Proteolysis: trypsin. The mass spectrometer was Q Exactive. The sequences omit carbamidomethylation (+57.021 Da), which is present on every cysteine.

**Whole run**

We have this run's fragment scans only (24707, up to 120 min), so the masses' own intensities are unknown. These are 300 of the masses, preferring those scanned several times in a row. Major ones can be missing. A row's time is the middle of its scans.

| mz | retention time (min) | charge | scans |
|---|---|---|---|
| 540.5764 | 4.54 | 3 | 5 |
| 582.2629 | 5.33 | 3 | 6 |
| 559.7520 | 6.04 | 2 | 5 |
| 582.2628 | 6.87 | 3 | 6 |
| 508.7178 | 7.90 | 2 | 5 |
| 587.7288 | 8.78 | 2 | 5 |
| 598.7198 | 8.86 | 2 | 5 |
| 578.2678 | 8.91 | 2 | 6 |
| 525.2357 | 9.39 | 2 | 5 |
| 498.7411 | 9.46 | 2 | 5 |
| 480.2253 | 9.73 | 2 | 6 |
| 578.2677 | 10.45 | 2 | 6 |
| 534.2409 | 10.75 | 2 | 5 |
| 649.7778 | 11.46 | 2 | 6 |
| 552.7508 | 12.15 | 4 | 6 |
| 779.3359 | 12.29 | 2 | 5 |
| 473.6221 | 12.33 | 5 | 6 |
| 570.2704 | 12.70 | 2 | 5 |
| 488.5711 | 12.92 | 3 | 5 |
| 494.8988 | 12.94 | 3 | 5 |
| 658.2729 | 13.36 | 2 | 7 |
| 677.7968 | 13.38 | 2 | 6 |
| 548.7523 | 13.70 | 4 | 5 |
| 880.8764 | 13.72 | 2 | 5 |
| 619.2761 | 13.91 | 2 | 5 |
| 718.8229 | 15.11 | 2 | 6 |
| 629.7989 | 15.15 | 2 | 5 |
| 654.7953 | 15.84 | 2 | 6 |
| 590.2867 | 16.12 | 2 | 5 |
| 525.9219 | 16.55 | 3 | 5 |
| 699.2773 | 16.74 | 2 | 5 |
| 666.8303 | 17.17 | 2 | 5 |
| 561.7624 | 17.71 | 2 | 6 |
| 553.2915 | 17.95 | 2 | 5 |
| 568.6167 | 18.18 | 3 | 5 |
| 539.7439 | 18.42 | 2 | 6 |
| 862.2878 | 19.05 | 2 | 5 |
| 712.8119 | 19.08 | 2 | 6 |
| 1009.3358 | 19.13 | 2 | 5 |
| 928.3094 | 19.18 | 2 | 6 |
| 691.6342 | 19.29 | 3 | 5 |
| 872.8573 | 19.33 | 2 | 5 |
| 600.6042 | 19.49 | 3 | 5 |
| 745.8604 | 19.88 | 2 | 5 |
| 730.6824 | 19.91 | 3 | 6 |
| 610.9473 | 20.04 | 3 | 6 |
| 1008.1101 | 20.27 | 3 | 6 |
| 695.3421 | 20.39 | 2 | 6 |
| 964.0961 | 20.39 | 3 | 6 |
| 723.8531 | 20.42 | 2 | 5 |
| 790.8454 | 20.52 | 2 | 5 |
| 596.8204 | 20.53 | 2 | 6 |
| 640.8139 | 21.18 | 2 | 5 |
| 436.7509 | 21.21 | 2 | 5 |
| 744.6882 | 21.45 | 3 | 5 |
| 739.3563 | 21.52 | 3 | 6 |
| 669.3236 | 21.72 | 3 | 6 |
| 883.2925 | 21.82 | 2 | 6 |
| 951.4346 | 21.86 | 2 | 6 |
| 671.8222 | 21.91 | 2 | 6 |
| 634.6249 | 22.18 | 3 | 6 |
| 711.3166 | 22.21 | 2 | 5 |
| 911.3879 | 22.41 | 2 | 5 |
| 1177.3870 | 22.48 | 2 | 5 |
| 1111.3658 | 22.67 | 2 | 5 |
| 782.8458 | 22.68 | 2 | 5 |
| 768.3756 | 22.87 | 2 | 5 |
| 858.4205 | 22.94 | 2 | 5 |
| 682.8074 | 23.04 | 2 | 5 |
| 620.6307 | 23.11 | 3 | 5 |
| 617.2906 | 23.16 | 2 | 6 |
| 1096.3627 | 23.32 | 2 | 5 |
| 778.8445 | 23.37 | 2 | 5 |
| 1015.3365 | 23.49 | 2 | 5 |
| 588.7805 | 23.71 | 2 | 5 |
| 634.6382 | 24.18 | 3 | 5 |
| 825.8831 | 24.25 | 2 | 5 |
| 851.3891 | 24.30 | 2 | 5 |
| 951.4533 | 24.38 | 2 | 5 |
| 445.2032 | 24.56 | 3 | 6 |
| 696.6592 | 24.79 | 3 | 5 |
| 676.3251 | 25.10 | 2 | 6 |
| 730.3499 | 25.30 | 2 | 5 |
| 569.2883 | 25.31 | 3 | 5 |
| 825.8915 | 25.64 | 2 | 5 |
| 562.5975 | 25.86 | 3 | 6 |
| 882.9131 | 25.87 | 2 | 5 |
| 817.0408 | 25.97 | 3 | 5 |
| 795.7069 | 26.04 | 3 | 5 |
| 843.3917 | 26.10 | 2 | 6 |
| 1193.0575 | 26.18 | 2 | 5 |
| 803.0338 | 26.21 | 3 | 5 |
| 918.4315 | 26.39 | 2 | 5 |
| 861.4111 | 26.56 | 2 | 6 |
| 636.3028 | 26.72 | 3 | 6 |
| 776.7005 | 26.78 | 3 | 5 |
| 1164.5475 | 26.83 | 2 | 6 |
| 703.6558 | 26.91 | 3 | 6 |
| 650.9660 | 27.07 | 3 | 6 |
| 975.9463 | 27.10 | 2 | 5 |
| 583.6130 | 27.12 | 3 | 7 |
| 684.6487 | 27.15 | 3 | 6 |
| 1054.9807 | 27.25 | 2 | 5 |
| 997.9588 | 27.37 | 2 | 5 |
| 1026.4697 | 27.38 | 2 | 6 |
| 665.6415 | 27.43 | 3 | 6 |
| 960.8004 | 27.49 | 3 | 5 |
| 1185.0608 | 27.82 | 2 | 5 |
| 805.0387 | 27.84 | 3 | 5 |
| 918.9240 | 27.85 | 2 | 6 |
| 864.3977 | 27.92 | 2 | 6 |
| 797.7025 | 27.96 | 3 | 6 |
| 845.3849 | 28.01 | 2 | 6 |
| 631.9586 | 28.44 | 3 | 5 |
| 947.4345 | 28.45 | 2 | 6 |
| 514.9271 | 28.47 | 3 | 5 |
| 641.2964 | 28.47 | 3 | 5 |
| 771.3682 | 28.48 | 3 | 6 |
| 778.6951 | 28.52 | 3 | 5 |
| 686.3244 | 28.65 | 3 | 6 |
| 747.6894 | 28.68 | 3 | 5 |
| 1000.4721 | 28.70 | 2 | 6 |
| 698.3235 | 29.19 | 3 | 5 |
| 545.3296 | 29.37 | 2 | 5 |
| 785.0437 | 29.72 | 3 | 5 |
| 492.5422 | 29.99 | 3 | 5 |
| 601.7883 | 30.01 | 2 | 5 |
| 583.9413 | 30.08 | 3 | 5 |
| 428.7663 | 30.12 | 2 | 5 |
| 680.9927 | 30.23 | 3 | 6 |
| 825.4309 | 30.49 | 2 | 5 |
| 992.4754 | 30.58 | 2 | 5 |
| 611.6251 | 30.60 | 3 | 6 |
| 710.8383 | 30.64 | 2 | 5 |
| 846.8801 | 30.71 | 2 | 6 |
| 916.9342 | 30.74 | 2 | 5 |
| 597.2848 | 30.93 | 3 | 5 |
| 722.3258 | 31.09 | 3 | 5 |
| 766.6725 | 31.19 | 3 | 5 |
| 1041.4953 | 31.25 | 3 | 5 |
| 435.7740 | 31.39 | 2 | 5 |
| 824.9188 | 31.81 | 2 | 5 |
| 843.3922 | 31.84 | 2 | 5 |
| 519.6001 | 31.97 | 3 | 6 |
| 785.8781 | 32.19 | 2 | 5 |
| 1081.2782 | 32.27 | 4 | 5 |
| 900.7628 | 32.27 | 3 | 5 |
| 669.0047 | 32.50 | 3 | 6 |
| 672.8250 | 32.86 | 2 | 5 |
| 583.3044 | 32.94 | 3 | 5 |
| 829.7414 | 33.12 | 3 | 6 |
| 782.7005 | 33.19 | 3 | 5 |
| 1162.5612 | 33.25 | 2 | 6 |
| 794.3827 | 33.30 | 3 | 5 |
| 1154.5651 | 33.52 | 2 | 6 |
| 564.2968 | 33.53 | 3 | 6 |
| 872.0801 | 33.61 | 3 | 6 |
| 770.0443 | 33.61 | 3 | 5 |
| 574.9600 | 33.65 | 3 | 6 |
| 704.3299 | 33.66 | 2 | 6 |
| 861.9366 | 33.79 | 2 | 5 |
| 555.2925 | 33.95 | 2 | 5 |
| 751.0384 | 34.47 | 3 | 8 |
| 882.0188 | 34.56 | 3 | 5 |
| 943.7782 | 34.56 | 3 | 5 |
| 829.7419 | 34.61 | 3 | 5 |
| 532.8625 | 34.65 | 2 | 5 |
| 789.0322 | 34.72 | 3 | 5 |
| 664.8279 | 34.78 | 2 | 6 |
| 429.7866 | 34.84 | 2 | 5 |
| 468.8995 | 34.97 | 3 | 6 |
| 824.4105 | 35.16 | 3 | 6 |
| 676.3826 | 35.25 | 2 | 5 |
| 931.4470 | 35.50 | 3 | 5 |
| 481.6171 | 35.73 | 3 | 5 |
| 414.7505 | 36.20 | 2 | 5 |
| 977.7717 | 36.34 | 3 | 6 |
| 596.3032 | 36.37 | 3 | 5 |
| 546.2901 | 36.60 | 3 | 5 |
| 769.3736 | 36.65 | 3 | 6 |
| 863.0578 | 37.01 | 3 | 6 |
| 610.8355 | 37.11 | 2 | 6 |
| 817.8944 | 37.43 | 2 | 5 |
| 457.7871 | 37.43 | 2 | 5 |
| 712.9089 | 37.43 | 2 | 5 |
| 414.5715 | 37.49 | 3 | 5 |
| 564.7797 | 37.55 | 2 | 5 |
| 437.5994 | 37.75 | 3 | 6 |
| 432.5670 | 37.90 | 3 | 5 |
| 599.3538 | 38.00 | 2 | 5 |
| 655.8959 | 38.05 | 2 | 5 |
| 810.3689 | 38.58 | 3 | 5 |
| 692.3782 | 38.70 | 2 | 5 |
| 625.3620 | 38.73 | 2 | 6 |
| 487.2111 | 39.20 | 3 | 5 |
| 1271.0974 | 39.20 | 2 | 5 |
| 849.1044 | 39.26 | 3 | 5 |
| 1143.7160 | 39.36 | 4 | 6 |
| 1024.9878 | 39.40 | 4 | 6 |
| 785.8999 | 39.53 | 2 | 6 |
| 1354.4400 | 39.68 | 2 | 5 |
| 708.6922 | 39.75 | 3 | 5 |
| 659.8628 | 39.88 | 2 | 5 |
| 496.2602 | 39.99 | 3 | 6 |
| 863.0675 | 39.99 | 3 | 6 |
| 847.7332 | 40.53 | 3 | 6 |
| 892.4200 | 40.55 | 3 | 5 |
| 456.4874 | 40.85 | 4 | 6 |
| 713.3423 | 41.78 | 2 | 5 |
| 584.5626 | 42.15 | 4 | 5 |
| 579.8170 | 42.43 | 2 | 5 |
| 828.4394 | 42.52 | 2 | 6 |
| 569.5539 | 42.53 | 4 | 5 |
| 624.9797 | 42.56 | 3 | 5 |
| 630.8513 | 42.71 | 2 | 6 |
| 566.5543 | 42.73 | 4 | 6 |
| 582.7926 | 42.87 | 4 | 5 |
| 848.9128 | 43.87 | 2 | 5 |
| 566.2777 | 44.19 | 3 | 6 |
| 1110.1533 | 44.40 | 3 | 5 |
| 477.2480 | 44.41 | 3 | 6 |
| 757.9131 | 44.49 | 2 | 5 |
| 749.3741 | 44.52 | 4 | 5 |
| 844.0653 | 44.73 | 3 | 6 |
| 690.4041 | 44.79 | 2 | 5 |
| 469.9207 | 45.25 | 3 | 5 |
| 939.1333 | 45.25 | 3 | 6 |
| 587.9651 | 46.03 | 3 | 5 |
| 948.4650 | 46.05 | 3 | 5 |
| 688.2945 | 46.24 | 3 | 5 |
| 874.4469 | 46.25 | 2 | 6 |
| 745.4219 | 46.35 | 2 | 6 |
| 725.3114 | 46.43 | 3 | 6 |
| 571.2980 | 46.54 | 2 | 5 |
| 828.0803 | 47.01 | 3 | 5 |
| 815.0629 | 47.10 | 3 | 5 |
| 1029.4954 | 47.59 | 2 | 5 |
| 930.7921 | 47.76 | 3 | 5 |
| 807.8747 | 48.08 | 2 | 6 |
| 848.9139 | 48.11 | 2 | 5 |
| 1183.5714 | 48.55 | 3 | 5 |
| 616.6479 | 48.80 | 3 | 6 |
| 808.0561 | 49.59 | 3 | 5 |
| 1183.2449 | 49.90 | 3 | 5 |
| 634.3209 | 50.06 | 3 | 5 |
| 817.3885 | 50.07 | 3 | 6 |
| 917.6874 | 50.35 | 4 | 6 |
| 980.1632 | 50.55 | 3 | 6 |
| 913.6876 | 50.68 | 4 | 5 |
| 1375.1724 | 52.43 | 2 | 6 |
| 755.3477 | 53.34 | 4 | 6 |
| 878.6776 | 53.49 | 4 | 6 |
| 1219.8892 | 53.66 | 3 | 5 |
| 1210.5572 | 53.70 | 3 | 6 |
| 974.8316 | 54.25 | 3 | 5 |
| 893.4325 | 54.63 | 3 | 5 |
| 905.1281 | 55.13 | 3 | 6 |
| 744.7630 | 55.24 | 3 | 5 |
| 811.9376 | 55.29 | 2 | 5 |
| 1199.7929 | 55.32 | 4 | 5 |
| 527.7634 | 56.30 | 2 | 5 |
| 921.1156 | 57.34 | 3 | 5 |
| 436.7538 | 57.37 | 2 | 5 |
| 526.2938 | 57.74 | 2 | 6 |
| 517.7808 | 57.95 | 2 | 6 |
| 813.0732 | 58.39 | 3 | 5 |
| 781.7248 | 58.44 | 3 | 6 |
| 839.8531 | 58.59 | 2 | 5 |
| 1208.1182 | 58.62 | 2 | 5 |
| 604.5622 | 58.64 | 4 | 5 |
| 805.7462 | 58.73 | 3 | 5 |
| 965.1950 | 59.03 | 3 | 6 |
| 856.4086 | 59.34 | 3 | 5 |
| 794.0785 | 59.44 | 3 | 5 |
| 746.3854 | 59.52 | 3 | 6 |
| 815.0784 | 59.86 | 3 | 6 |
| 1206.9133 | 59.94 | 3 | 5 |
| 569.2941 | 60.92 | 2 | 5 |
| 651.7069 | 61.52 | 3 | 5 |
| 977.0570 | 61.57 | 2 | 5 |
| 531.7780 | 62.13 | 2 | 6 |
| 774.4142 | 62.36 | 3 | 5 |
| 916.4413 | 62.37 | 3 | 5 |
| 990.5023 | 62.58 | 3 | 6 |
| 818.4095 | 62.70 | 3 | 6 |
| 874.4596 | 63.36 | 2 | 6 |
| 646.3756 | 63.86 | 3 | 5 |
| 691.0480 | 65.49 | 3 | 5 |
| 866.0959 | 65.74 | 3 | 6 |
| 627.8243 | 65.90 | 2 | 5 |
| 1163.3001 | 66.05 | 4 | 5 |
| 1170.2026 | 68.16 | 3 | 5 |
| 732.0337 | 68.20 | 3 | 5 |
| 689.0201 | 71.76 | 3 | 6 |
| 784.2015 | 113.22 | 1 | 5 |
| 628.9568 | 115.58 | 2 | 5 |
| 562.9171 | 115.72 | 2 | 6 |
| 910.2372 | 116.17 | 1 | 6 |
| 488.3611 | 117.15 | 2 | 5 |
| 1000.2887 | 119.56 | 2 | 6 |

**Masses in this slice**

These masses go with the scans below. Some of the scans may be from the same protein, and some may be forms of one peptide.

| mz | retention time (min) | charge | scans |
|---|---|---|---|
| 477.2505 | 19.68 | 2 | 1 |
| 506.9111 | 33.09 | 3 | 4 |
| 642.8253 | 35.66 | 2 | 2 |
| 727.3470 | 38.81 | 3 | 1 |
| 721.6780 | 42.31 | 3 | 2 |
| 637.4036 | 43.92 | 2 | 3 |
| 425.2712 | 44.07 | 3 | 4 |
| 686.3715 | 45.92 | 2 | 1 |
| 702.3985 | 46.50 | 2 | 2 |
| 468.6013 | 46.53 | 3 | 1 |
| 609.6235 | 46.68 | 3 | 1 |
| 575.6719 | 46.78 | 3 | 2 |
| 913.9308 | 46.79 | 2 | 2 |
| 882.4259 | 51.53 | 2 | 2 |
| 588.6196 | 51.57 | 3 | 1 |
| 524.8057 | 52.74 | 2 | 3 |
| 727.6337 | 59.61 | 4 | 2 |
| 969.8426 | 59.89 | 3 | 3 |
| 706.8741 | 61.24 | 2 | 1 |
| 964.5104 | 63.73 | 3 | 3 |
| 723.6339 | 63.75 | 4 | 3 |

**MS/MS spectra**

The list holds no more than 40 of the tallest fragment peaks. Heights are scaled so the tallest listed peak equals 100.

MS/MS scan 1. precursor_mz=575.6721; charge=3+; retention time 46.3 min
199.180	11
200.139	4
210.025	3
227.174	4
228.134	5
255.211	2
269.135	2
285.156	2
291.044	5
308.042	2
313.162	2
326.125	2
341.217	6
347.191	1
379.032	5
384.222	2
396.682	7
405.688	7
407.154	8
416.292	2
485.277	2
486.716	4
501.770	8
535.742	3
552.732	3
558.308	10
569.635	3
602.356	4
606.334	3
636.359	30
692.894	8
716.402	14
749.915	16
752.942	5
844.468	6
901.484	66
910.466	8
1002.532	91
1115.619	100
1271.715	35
Top candidate: LINIGVLTGQNGEIRK (confidence 99%)
Marked peaks:
a2: 199.18
y3-NH3^2+: 200.14
b2: 227.17
IN internal: 228.13
NIG internal: 285.16
b3: 341.22
NIGV internal: 384.22
y3: 416.29
y9^2+: 501.77
y10^2+: 558.31
y5: 602.36
y12^2+: 636.36
y13^2+: 692.89
y6: 716.40
y14^2+: 749.92
y7: 844.47
y8: 901.48
y9: 1002.53
y10: 1115.62
y12: 1271.72

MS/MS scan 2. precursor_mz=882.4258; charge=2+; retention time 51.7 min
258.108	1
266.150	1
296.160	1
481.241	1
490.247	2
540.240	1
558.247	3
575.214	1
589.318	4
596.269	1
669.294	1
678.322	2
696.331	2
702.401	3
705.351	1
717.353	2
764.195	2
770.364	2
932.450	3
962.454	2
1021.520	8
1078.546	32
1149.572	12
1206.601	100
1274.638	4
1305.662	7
Top candidate: DAASNVGAGGFDIVDDIK (confidence 99%)
Marked peaks:
b3: 258.11
y4: 490.25
b6-H2O: 540.24
b6: 558.25
y5: 589.32
b8-NH3: 669.29
y6: 702.40
y9: 1021.52
y10: 1078.55
y11: 1149.57
y12: 1206.60
y13: 1305.66

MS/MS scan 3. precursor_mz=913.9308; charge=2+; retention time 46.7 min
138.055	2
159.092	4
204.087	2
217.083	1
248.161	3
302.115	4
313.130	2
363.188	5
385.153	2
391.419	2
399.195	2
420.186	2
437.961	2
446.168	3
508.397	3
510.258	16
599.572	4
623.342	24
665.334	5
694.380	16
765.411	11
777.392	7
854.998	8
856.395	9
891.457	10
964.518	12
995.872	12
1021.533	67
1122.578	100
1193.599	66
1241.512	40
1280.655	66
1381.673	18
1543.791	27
Top candidate: GSWDTSATGAQAALFDTK (confidence 99%)
Marked peaks:
imm. W: 159.09
DT internal: 217.08
y2: 248.16
WD internal: 302.12
b3-H2O: 313.13
y3: 363.19
b4: 446.17
y4: 510.26
y5: 623.34
y6: 694.38
y7: 765.41
y9: 964.52
y10: 1021.53
y11: 1122.58
y12: 1193.60
y13: 1280.66

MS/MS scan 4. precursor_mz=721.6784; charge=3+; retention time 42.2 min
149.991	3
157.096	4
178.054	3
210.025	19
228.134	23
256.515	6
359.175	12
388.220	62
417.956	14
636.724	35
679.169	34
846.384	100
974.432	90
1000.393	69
Top candidate: GVAMITTTDPSHGSCIFPGSK (confidence 90%)
Marked peaks:
b2: 157.10
b3: 228.13
b4: 359.18
y4: 388.22
y16^2+: 846.38

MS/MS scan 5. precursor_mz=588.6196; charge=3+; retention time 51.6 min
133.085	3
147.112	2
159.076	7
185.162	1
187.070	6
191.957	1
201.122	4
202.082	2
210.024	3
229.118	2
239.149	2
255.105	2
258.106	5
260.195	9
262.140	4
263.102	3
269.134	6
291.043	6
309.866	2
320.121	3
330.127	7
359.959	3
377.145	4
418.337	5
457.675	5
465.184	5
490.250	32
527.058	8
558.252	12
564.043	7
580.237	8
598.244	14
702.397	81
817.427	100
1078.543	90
The same neutral mass as scan 2, in a different charge state and at about the same time. Recurring here: scan 2's b3, b6, y4, y6 and y10.
Top candidate: DAASNVGAGGFDIVDDIK (confidence 99%)
Marked peaks:
y1: 147.11
a2: 159.08
b2: 187.07
DI-CO internal: 201.12
SN internal: 202.08
DI internal: 229.12
b3: 258.11
y2: 260.20
FD internal: 263.10
GFD internal: 320.12
VDD internal: 330.13
GGFD internal: 377.15
y4: 490.25
b6: 558.25
b7-NH3: 598.24
y6: 702.40
y7: 817.43
y10: 1078.54

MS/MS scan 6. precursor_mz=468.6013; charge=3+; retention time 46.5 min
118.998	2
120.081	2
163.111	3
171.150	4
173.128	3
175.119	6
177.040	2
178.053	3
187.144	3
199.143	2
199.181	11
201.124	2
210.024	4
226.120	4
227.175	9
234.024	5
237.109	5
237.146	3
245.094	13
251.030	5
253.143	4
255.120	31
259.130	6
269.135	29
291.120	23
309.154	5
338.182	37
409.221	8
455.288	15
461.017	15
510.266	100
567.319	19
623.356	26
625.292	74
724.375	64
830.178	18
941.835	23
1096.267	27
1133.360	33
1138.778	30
Top candidate: ILVEPQTLTFSR (confidence 99%)
Marked peaks:
imm. F: 120.08
y1: 175.12
a2: 199.18
b2: 227.18
y3: 409.22
b4: 455.29
y4: 510.27
y5: 623.36

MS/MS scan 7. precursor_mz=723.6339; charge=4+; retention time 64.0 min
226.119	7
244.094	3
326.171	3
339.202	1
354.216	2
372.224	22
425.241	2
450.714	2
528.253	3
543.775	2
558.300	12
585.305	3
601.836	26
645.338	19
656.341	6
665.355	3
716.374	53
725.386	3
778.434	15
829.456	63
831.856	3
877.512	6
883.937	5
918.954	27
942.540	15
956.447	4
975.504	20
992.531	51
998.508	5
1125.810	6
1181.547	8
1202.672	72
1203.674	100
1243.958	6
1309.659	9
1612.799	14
Top candidate: GPSGSCPSILKPDLMAPGALILASWPQK (confidence 90%)
Marked peaks:
APG internal: 226.12
PDL internal: 326.17
PGAL internal: 339.20
y3-H2O: 354.22
y3: 372.22
y4: 558.30
y5: 645.34
y6: 716.37
y7: 829.46
b19^2+: 918.95
y8: 942.54
b10: 956.45
b20^2+: 975.50

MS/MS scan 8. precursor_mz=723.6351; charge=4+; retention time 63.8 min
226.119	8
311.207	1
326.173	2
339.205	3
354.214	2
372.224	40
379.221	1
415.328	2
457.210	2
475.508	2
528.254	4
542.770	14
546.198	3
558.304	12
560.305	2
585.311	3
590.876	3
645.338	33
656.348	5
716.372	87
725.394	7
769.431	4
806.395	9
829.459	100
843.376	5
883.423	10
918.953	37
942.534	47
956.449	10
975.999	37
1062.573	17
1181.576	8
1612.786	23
Same precursor as scan 7 and at about the same time. Recurring here: that scan's b10, b19^2+, y3, y4, y5, y6, y7 and y8.
Top candidate: GPSGSCPSILKPDLMAPGALILASWPQK (confidence 99%)
Marked peaks:
PQ internal: 226.12
PDL internal: 326.17
PGAL internal: 339.21
y3-H2O: 354.21
y3: 372.22
PDLM internal: 457.21
b11^2+: 542.77
b6: 546.20
y4: 558.30
y5: 645.34
y6: 716.37
b16^2+: 806.40
y7: 829.46
b9: 843.38
b18^2+: 883.42
b19^2+: 918.95
y8: 942.53
b10: 956.45

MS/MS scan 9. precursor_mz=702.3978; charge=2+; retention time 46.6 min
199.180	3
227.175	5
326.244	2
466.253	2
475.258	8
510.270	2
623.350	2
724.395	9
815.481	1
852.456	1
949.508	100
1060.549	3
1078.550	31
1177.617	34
The same neutral mass as scan 6, at another charge and at about the same time. Shared peaks include scan 6's b2, y4 and y5.
Top candidate: ILVEPQTLTFSR (confidence 99%)
Marked peaks:
a2: 199.18
b2: 227.18
b3: 326.24
y8-H2O^2+: 466.25
y8^2+: 475.26
y4: 510.27
y5: 623.35
y6: 724.40
y7: 852.46
y8: 949.51
y9-H2O: 1060.55
y9: 1078.55
y10: 1177.62

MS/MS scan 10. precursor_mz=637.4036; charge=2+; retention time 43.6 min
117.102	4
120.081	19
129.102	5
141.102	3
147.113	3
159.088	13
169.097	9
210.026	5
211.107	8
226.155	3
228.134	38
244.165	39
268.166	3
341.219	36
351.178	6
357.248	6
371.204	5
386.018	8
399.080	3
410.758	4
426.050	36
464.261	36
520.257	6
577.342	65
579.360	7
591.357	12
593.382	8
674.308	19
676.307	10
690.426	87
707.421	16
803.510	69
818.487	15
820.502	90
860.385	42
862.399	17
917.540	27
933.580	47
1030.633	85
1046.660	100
Top candidate: VQLILNHVIPK (confidence 99%)
Marked peaks:
y1-H2O: 129.10
y1: 147.11
b2-NH3: 211.11
y2-H2O: 226.16
b2: 228.13
y2: 244.17
b3: 341.22
NHV internal: 351.18
y3: 357.25
y7^2+: 410.76
LNHV internal: 464.26
y10-NH3^2+: 579.36
y5: 593.38
y6: 707.42
b7: 818.49
y7: 820.50
b8: 917.54
y8: 933.58
b9: 1030.63
y9: 1046.66

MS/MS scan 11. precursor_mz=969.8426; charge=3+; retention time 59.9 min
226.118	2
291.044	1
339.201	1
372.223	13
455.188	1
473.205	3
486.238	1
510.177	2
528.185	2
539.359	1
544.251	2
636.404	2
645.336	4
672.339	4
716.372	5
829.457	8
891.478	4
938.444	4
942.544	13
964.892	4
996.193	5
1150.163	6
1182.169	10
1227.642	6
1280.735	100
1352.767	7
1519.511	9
Relative to scan 8, the neutral mass is about 15.99 Da heavier. Shared peaks include scan 8's y3, y5, y6, y7 and y8.
Top candidate: GPSGSCPSILKPDLM(ox)APGALILASWPQK (confidence 60%)
Marked peaks:
PQ internal: 226.12
PGAL internal: 339.20
y3: 372.22
PDLM(ox) internal: 473.21
b6-H2O: 528.19
PSILK internal: 539.36
PSILKP internal: 636.40
y5: 645.34
y6: 716.37
y7: 829.46
b10-H2O: 938.44
y8: 942.54
y12: 1280.74

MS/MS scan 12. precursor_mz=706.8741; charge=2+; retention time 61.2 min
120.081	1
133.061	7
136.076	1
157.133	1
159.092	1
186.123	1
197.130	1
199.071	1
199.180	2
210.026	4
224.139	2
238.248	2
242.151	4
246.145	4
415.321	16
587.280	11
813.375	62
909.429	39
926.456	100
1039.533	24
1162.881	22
Top candidate: LPEPDFNLIQLN (confidence 80%)
Marked peaks:
imm. F: 120.08
y1: 133.06
IQ internal: 242.15
y2: 246.15
PDFNL internal: 587.28
b7: 813.38
b8-NH3: 909.43
b8: 926.46
b9: 1039.53

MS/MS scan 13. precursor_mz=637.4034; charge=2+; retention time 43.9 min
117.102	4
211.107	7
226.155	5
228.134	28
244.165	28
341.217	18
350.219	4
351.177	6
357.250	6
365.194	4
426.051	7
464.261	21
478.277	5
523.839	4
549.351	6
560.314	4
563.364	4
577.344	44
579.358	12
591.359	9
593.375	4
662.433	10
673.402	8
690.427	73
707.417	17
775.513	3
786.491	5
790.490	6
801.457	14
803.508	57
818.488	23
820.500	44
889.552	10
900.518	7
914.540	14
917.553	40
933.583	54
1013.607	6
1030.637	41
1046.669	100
Same precursor as scan 10 and at about the same time. Shared peaks include that scan's b9, y2, y3, y5, y6, y7, y8 and y9.
Top candidate: VQLILNHVIPK (confidence 99%)
Marked peaks:
b2-NH3: 211.11
y2-H2O: 226.16
b2: 228.13
y2: 244.17
b3: 341.22
HVI internal: 350.22
NHV internal: 351.18
y3: 357.25
LNH internal: 365.19
LNHV internal: 464.26
ILNH internal: 478.28
y9^2+: 523.84
y10-NH3^2+: 579.36
y5: 593.38
y6: 707.42
a7: 790.49
b7-NH3: 801.46
b7: 818.49
y7: 820.50
b8: 917.55
y8: 933.58
b9-NH3: 1013.61
b9: 1030.64
y9: 1046.67

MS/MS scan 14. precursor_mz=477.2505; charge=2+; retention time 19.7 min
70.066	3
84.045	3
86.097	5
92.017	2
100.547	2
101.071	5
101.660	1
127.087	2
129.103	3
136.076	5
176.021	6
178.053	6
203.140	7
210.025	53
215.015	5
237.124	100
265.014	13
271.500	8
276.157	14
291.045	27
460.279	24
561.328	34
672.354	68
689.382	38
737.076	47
Top candidate: TYQTAIEK (confidence 85%)
Marked peaks:
imm. E-H2O: 84.05
imm. L/I: 86.10
imm. Q: 101.07
y1-H2O: 129.10
imm. Y: 136.08
a2: 237.12
y2: 276.16
y4: 460.28
y5: 561.33
y6-NH3: 672.35
y6: 689.38

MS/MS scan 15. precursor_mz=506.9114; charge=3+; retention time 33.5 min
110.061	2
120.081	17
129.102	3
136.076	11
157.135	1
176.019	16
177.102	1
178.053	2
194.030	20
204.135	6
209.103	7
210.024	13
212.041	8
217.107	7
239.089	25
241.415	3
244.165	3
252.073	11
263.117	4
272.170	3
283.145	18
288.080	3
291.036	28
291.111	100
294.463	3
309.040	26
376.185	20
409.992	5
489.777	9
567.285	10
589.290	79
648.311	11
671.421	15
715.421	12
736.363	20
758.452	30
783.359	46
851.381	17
Top candidate: AHSASITDFGGVGDGK (confidence 90%)
Marked peaks:
imm. F: 120.08
y1-H2O: 129.10
y2: 204.14
b2: 209.10
y4: 376.19
b6: 567.29
y7: 589.29
y8: 736.36
b8: 783.36
y9: 851.38

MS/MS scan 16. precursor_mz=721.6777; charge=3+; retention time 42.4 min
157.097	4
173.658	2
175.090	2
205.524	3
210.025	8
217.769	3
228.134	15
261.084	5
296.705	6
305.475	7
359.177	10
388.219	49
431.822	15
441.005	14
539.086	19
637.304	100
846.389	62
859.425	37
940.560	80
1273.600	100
The same precursor as scan 4 and at about the same time. Recurring here: that scan's b2, b3, b4, y4 and y16^2+.
Top candidate: GVAMITTTDPSHGSCIFPGSK (confidence 90%)
Marked peaks:
b2: 157.10
b3: 228.13
b4: 359.18
y4: 388.22
y12^2+: 637.30
y16^2+: 846.39
y12: 1273.60

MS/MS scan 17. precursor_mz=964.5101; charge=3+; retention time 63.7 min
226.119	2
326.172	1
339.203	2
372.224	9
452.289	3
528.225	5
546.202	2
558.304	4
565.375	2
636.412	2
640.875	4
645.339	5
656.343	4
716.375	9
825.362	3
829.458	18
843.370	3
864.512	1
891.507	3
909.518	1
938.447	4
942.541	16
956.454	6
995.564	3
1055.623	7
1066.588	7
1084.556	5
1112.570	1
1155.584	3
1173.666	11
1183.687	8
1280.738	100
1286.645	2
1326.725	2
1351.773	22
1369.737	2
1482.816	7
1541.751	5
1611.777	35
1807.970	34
Same neutral mass as scan 7, in a different charge state and at about the same time. Shared peaks include that scan's b10, y3, y4, y5, y6, y7 and y8.
Top candidate: GPSGSCPSILKPDLMAPGALILASWPQK (confidence 99%)
Marked peaks:
PQ internal: 226.12
PDL internal: 326.17
PGAL internal: 339.20
y3: 372.22
PGALI internal: 452.29
b6: 546.20
y4: 558.30
PGALIL internal: 565.38
PSILKP internal: 636.41
y12^2+: 640.88
y5: 645.34
y6: 716.38
b9-H2O: 825.36
y7: 829.46
b9: 843.37
b10-H2O: 938.45
y8: 942.54
b10: 956.45
y9: 1055.62
b11: 1084.56
y22^2+: 1173.67
y11: 1183.69
y12: 1280.74
y13: 1351.77
y14: 1482.82
b16: 1611.78
y17: 1807.97

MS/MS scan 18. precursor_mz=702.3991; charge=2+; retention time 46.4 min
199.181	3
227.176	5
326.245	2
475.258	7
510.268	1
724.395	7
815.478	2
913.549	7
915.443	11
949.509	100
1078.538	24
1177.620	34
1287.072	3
The same precursor as scan 9 and at about the same time. Recurring here: scan 9's b2, b3, y4, y6, y8, y8^2+, y9 and y10.
Top candidate: ILVEPQTLTFSR (confidence 90%)
Marked peaks:
a2: 199.18
b2: 227.18
b3: 326.25
y8^2+: 475.26
y4: 510.27
y6: 724.40
y8: 949.51
y9: 1078.54
y10: 1177.62

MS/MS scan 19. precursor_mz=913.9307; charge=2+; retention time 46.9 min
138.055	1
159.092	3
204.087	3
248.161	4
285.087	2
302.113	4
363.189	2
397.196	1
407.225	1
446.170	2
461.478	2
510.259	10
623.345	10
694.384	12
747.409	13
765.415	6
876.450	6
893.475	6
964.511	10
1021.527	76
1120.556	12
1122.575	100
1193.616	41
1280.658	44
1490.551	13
The same precursor as scan 3 and at about the same time. Recurring here: scan 3's y5, y6, y7, y9, y10, y11, y12 and y13.
Top candidate: GSWDTSATGAQAALFDTK (confidence 99%)
Marked peaks:
imm. W: 159.09
y2: 248.16
WD internal: 302.11
y3: 363.19
b4: 446.17
y4: 510.26
y5: 623.35
y6: 694.38
y7-H2O: 747.41
y7: 765.42
y8-NH3: 876.45
y8: 893.48
y9: 964.51
y10: 1021.53
y11: 1122.58
y12: 1193.62
y13: 1280.66

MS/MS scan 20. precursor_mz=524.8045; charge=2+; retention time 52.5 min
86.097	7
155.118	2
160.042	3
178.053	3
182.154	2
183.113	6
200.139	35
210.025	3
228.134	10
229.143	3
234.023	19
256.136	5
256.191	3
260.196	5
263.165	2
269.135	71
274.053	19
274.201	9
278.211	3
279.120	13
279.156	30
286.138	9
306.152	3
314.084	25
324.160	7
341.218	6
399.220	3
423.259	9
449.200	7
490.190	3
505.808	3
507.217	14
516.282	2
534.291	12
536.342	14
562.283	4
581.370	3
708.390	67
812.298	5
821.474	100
Top candidate: NLLGDLYLK (confidence 98%)
Marked peaks:
imm. L/I: 86.10
a2: 200.14
b2: 228.13
y2: 260.20
LGD internal: 286.14
b3: 341.22
LLGD internal: 399.22
y3: 423.26
GDLY internal: 449.20
y4: 536.34
y6: 708.39
y7: 821.47

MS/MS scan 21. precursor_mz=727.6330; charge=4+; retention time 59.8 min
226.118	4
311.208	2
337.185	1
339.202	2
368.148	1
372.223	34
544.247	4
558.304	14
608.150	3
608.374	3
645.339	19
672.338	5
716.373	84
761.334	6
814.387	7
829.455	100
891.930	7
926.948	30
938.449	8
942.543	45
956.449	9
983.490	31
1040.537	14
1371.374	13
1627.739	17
Relative to scan 8, the neutral mass is about 15.99 Da heavier. Shared peaks include that scan's b10, y3, y4, y5, y6, y7 and y8. Moved by the same mass, divided by the ion's charge: scan 8's b16^2+ to 814.39, b19^2+ to 926.95.
Top candidate: GPSGSCPSILKPDLM(ox)APGALILASWPQK (confidence 90%)
Marked peaks:
PQ internal: 226.12
PGAL internal: 339.20
y3: 372.22
y4: 558.30
y5: 645.34
y6: 716.37
b16^2+: 814.39
y7: 829.46
b19^2+: 926.95
y8: 942.54
b10: 956.45
b20^2+: 983.49

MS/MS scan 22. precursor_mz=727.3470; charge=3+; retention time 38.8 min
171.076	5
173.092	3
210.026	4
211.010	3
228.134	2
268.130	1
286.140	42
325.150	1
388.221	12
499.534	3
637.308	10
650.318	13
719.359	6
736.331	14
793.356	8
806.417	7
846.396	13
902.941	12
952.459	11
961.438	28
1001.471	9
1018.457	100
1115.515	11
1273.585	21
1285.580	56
Top candidate: GVAM(ox)ITTTDPSHGSCIFPGSK as its M+1 isotope (confidence 90%)
Marked peaks:
b3: 228.13
y4: 388.22
y12^2+: 637.31
y14-H2O^2+: 736.33
y16^2+: 846.40
y17^2+: 902.94
y9: 952.46
y12: 1273.59

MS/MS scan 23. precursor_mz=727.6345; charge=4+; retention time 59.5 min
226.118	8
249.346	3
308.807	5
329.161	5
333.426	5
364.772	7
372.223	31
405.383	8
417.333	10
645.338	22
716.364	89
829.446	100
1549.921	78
The same precursor as scan 21 and at about the same time. Recurring here: that scan's y3, y5, y6 and y7.
Top candidate: GPSGSCPSILKPDLM(ox)APGALILASWPQK (confidence 55%)
Marked peaks:
PQ internal: 226.12
y3: 372.22
y5: 645.34
y6: 716.36
y7: 829.45

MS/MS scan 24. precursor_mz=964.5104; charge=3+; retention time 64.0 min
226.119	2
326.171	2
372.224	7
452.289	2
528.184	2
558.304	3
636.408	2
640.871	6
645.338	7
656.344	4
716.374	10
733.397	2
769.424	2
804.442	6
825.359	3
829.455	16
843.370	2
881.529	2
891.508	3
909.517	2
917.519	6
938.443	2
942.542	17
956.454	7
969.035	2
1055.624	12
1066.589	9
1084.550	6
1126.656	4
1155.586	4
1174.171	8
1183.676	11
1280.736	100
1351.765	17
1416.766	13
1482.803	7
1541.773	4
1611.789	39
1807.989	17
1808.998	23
Same precursor as scan 17 and at about the same time. Shared peaks include that scan's y8, y9, y11, y12, y12^2+, y13, y14 and y17.
Top candidate: GPSGSCPSILKPDLMAPGALILASWPQK (confidence 99%)
Marked peaks:
PQ internal: 226.12
PDL internal: 326.17
y3: 372.22
PGALI internal: 452.29
b6-H2O: 528.18
y4: 558.30
PSILKP internal: 636.41
y12^2+: 640.87
y5: 645.34
y6: 716.37
y14-NH3^2+: 733.40
b9-H2O: 825.36
y7: 829.46
b9: 843.37
b10-H2O: 938.44
y8: 942.54
b10: 956.45
y9: 1055.62
b11: 1084.55
y10: 1126.66
y11: 1183.68
y12: 1280.74
y13: 1351.77
y14: 1482.80
b16: 1611.79
y17: 1807.99
y17 iso1: 1809.00

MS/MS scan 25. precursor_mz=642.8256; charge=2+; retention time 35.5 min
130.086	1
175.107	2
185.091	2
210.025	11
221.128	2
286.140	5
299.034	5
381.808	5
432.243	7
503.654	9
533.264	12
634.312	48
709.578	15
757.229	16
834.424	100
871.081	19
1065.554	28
Top candidate: TTTFSITAETGR (confidence 90%)
Marked peaks:
a2: 175.11
b2-H2O: 185.09
b3-H2O: 286.14
y5: 533.26
y6: 634.31
y8: 834.42

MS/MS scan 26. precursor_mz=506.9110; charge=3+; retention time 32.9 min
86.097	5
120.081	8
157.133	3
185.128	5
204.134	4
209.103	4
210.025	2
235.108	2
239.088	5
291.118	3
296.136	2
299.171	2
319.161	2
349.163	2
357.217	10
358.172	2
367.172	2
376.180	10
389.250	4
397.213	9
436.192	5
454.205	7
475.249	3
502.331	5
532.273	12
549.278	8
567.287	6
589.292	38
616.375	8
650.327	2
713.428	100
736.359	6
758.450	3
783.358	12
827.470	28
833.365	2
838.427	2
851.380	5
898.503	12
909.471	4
Same precursor as scan 15. Recurring here: scan 15's b2, b6, b8, y2, y4, y7, y8 and y9.
Top candidate: AHSASITDFGGVGDGK (confidence 99%)
Marked peaks:
imm. L/I: 86.10
imm. F: 120.08
y2: 204.13
b2: 209.10
b3: 296.14
y3: 319.16
b4-H2O: 349.16
y4-H2O: 358.17
b4: 367.17
y4: 376.18
b5-H2O: 436.19
b5: 454.21
y5: 475.25
y6: 532.27
b6-H2O: 549.28
b6: 567.29
y7: 589.29
b7-H2O: 650.33
y8: 736.36
b8: 783.36
y9-H2O: 833.37
y9: 851.38

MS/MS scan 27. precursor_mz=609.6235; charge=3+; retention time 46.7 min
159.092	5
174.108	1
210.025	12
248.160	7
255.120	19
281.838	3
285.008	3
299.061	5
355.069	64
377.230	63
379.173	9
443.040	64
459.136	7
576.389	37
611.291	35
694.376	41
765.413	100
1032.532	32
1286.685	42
Same neutral mass as scan 3, in a different charge state and at about the same time. Shared peaks include that scan's y2, y6 and y7.
Top candidate: GSWDTSATGAQAALFDTK (confidence 60%)
Marked peaks:
imm. W: 159.09
y2: 248.16
y6: 694.38
y7: 765.41

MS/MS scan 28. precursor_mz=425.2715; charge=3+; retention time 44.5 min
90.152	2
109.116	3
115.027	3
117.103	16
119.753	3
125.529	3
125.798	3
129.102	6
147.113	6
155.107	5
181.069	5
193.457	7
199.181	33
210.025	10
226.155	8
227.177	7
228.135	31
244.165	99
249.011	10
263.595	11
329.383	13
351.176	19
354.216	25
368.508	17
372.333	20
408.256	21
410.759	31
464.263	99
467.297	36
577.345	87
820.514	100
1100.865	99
The same neutral mass as scan 10, in a different charge state. Recurring here: that scan's b2, y1, y2, y7 and y7^2+.
Top candidate: VQLILNHVIPK (confidence 99%)
Marked peaks:
y1-H2O: 129.10
y1: 147.11
y2-H2O: 226.16
b2: 228.14
y2: 244.17
y6^2+: 354.22
y7^2+: 410.76
LNHV internal: 464.26
y8^2+: 467.30
y7: 820.51

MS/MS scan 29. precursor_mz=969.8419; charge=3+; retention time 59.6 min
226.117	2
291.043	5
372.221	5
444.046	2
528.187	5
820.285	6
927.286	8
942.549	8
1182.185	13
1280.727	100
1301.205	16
Against scan 24, this peptide measures about 15.99 Da heavier. The peaks in common include that scan's y3, y8 and y12.
Top candidate: GPSGSCPSILKPDLM(ox)APGALILASWPQK (confidence 60%)
Marked peaks:
PQ internal: 226.12
y3: 372.22
b6-H2O: 528.19
y8: 942.55
y12: 1280.73

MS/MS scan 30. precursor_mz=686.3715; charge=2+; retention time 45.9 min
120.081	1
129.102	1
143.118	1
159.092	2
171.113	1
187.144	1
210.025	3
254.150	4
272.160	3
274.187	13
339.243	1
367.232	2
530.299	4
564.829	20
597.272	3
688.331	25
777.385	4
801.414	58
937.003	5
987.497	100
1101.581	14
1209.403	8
Top candidate: VATLWLNNADVR (confidence 99%)
Marked peaks:
a2: 143.12
imm. W: 159.09
b2: 171.11
b3-H2O: 254.15
b3: 272.16
y2: 274.19
b4-H2O: 367.23
y6: 688.33
y7: 801.41
y8: 987.50

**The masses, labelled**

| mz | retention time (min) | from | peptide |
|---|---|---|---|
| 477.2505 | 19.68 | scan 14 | TYQTAIEK |
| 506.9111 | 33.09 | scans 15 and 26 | AHSASITDFGGVGDGK |
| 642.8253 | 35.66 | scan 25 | TTTFSITAETGR |
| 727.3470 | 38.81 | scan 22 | GVAM(ox)ITTTDPSHGSCIFPGSK as its M+1 isotope |
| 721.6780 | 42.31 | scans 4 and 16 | GVAMITTTDPSHGSCIFPGSK |
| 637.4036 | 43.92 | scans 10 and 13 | VQLILNHVIPK |
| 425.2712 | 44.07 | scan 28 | VQLILNHVIPK |
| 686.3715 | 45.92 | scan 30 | VATLWLNNADVR |
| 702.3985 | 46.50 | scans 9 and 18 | ILVEPQTLTFSR |
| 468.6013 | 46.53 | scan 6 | ILVEPQTLTFSR |
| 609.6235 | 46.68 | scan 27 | GSWDTSATGAQAALFDTK (uncertain) |
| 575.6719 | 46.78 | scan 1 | LINIGVLTGQNGEIRK |
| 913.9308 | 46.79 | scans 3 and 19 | GSWDTSATGAQAALFDTK |
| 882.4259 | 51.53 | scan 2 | DAASNVGAGGFDIVDDIK |
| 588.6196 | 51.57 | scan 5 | DAASNVGAGGFDIVDDIK |
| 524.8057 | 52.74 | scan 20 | NLLGDLYLK |
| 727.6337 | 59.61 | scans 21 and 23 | GPSGSCPSILKPDLM(ox)APGALILASWPQK |
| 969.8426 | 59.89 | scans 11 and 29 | GPSGSCPSILKPDLM(ox)APGALILASWPQK (uncertain) |
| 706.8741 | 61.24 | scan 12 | LPEPDFNLIQLN (uncertain) |
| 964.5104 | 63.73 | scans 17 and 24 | GPSGSCPSILKPDLMAPGALILASWPQK |
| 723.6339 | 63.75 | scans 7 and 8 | GPSGSCPSILKPDLMAPGALILASWPQK |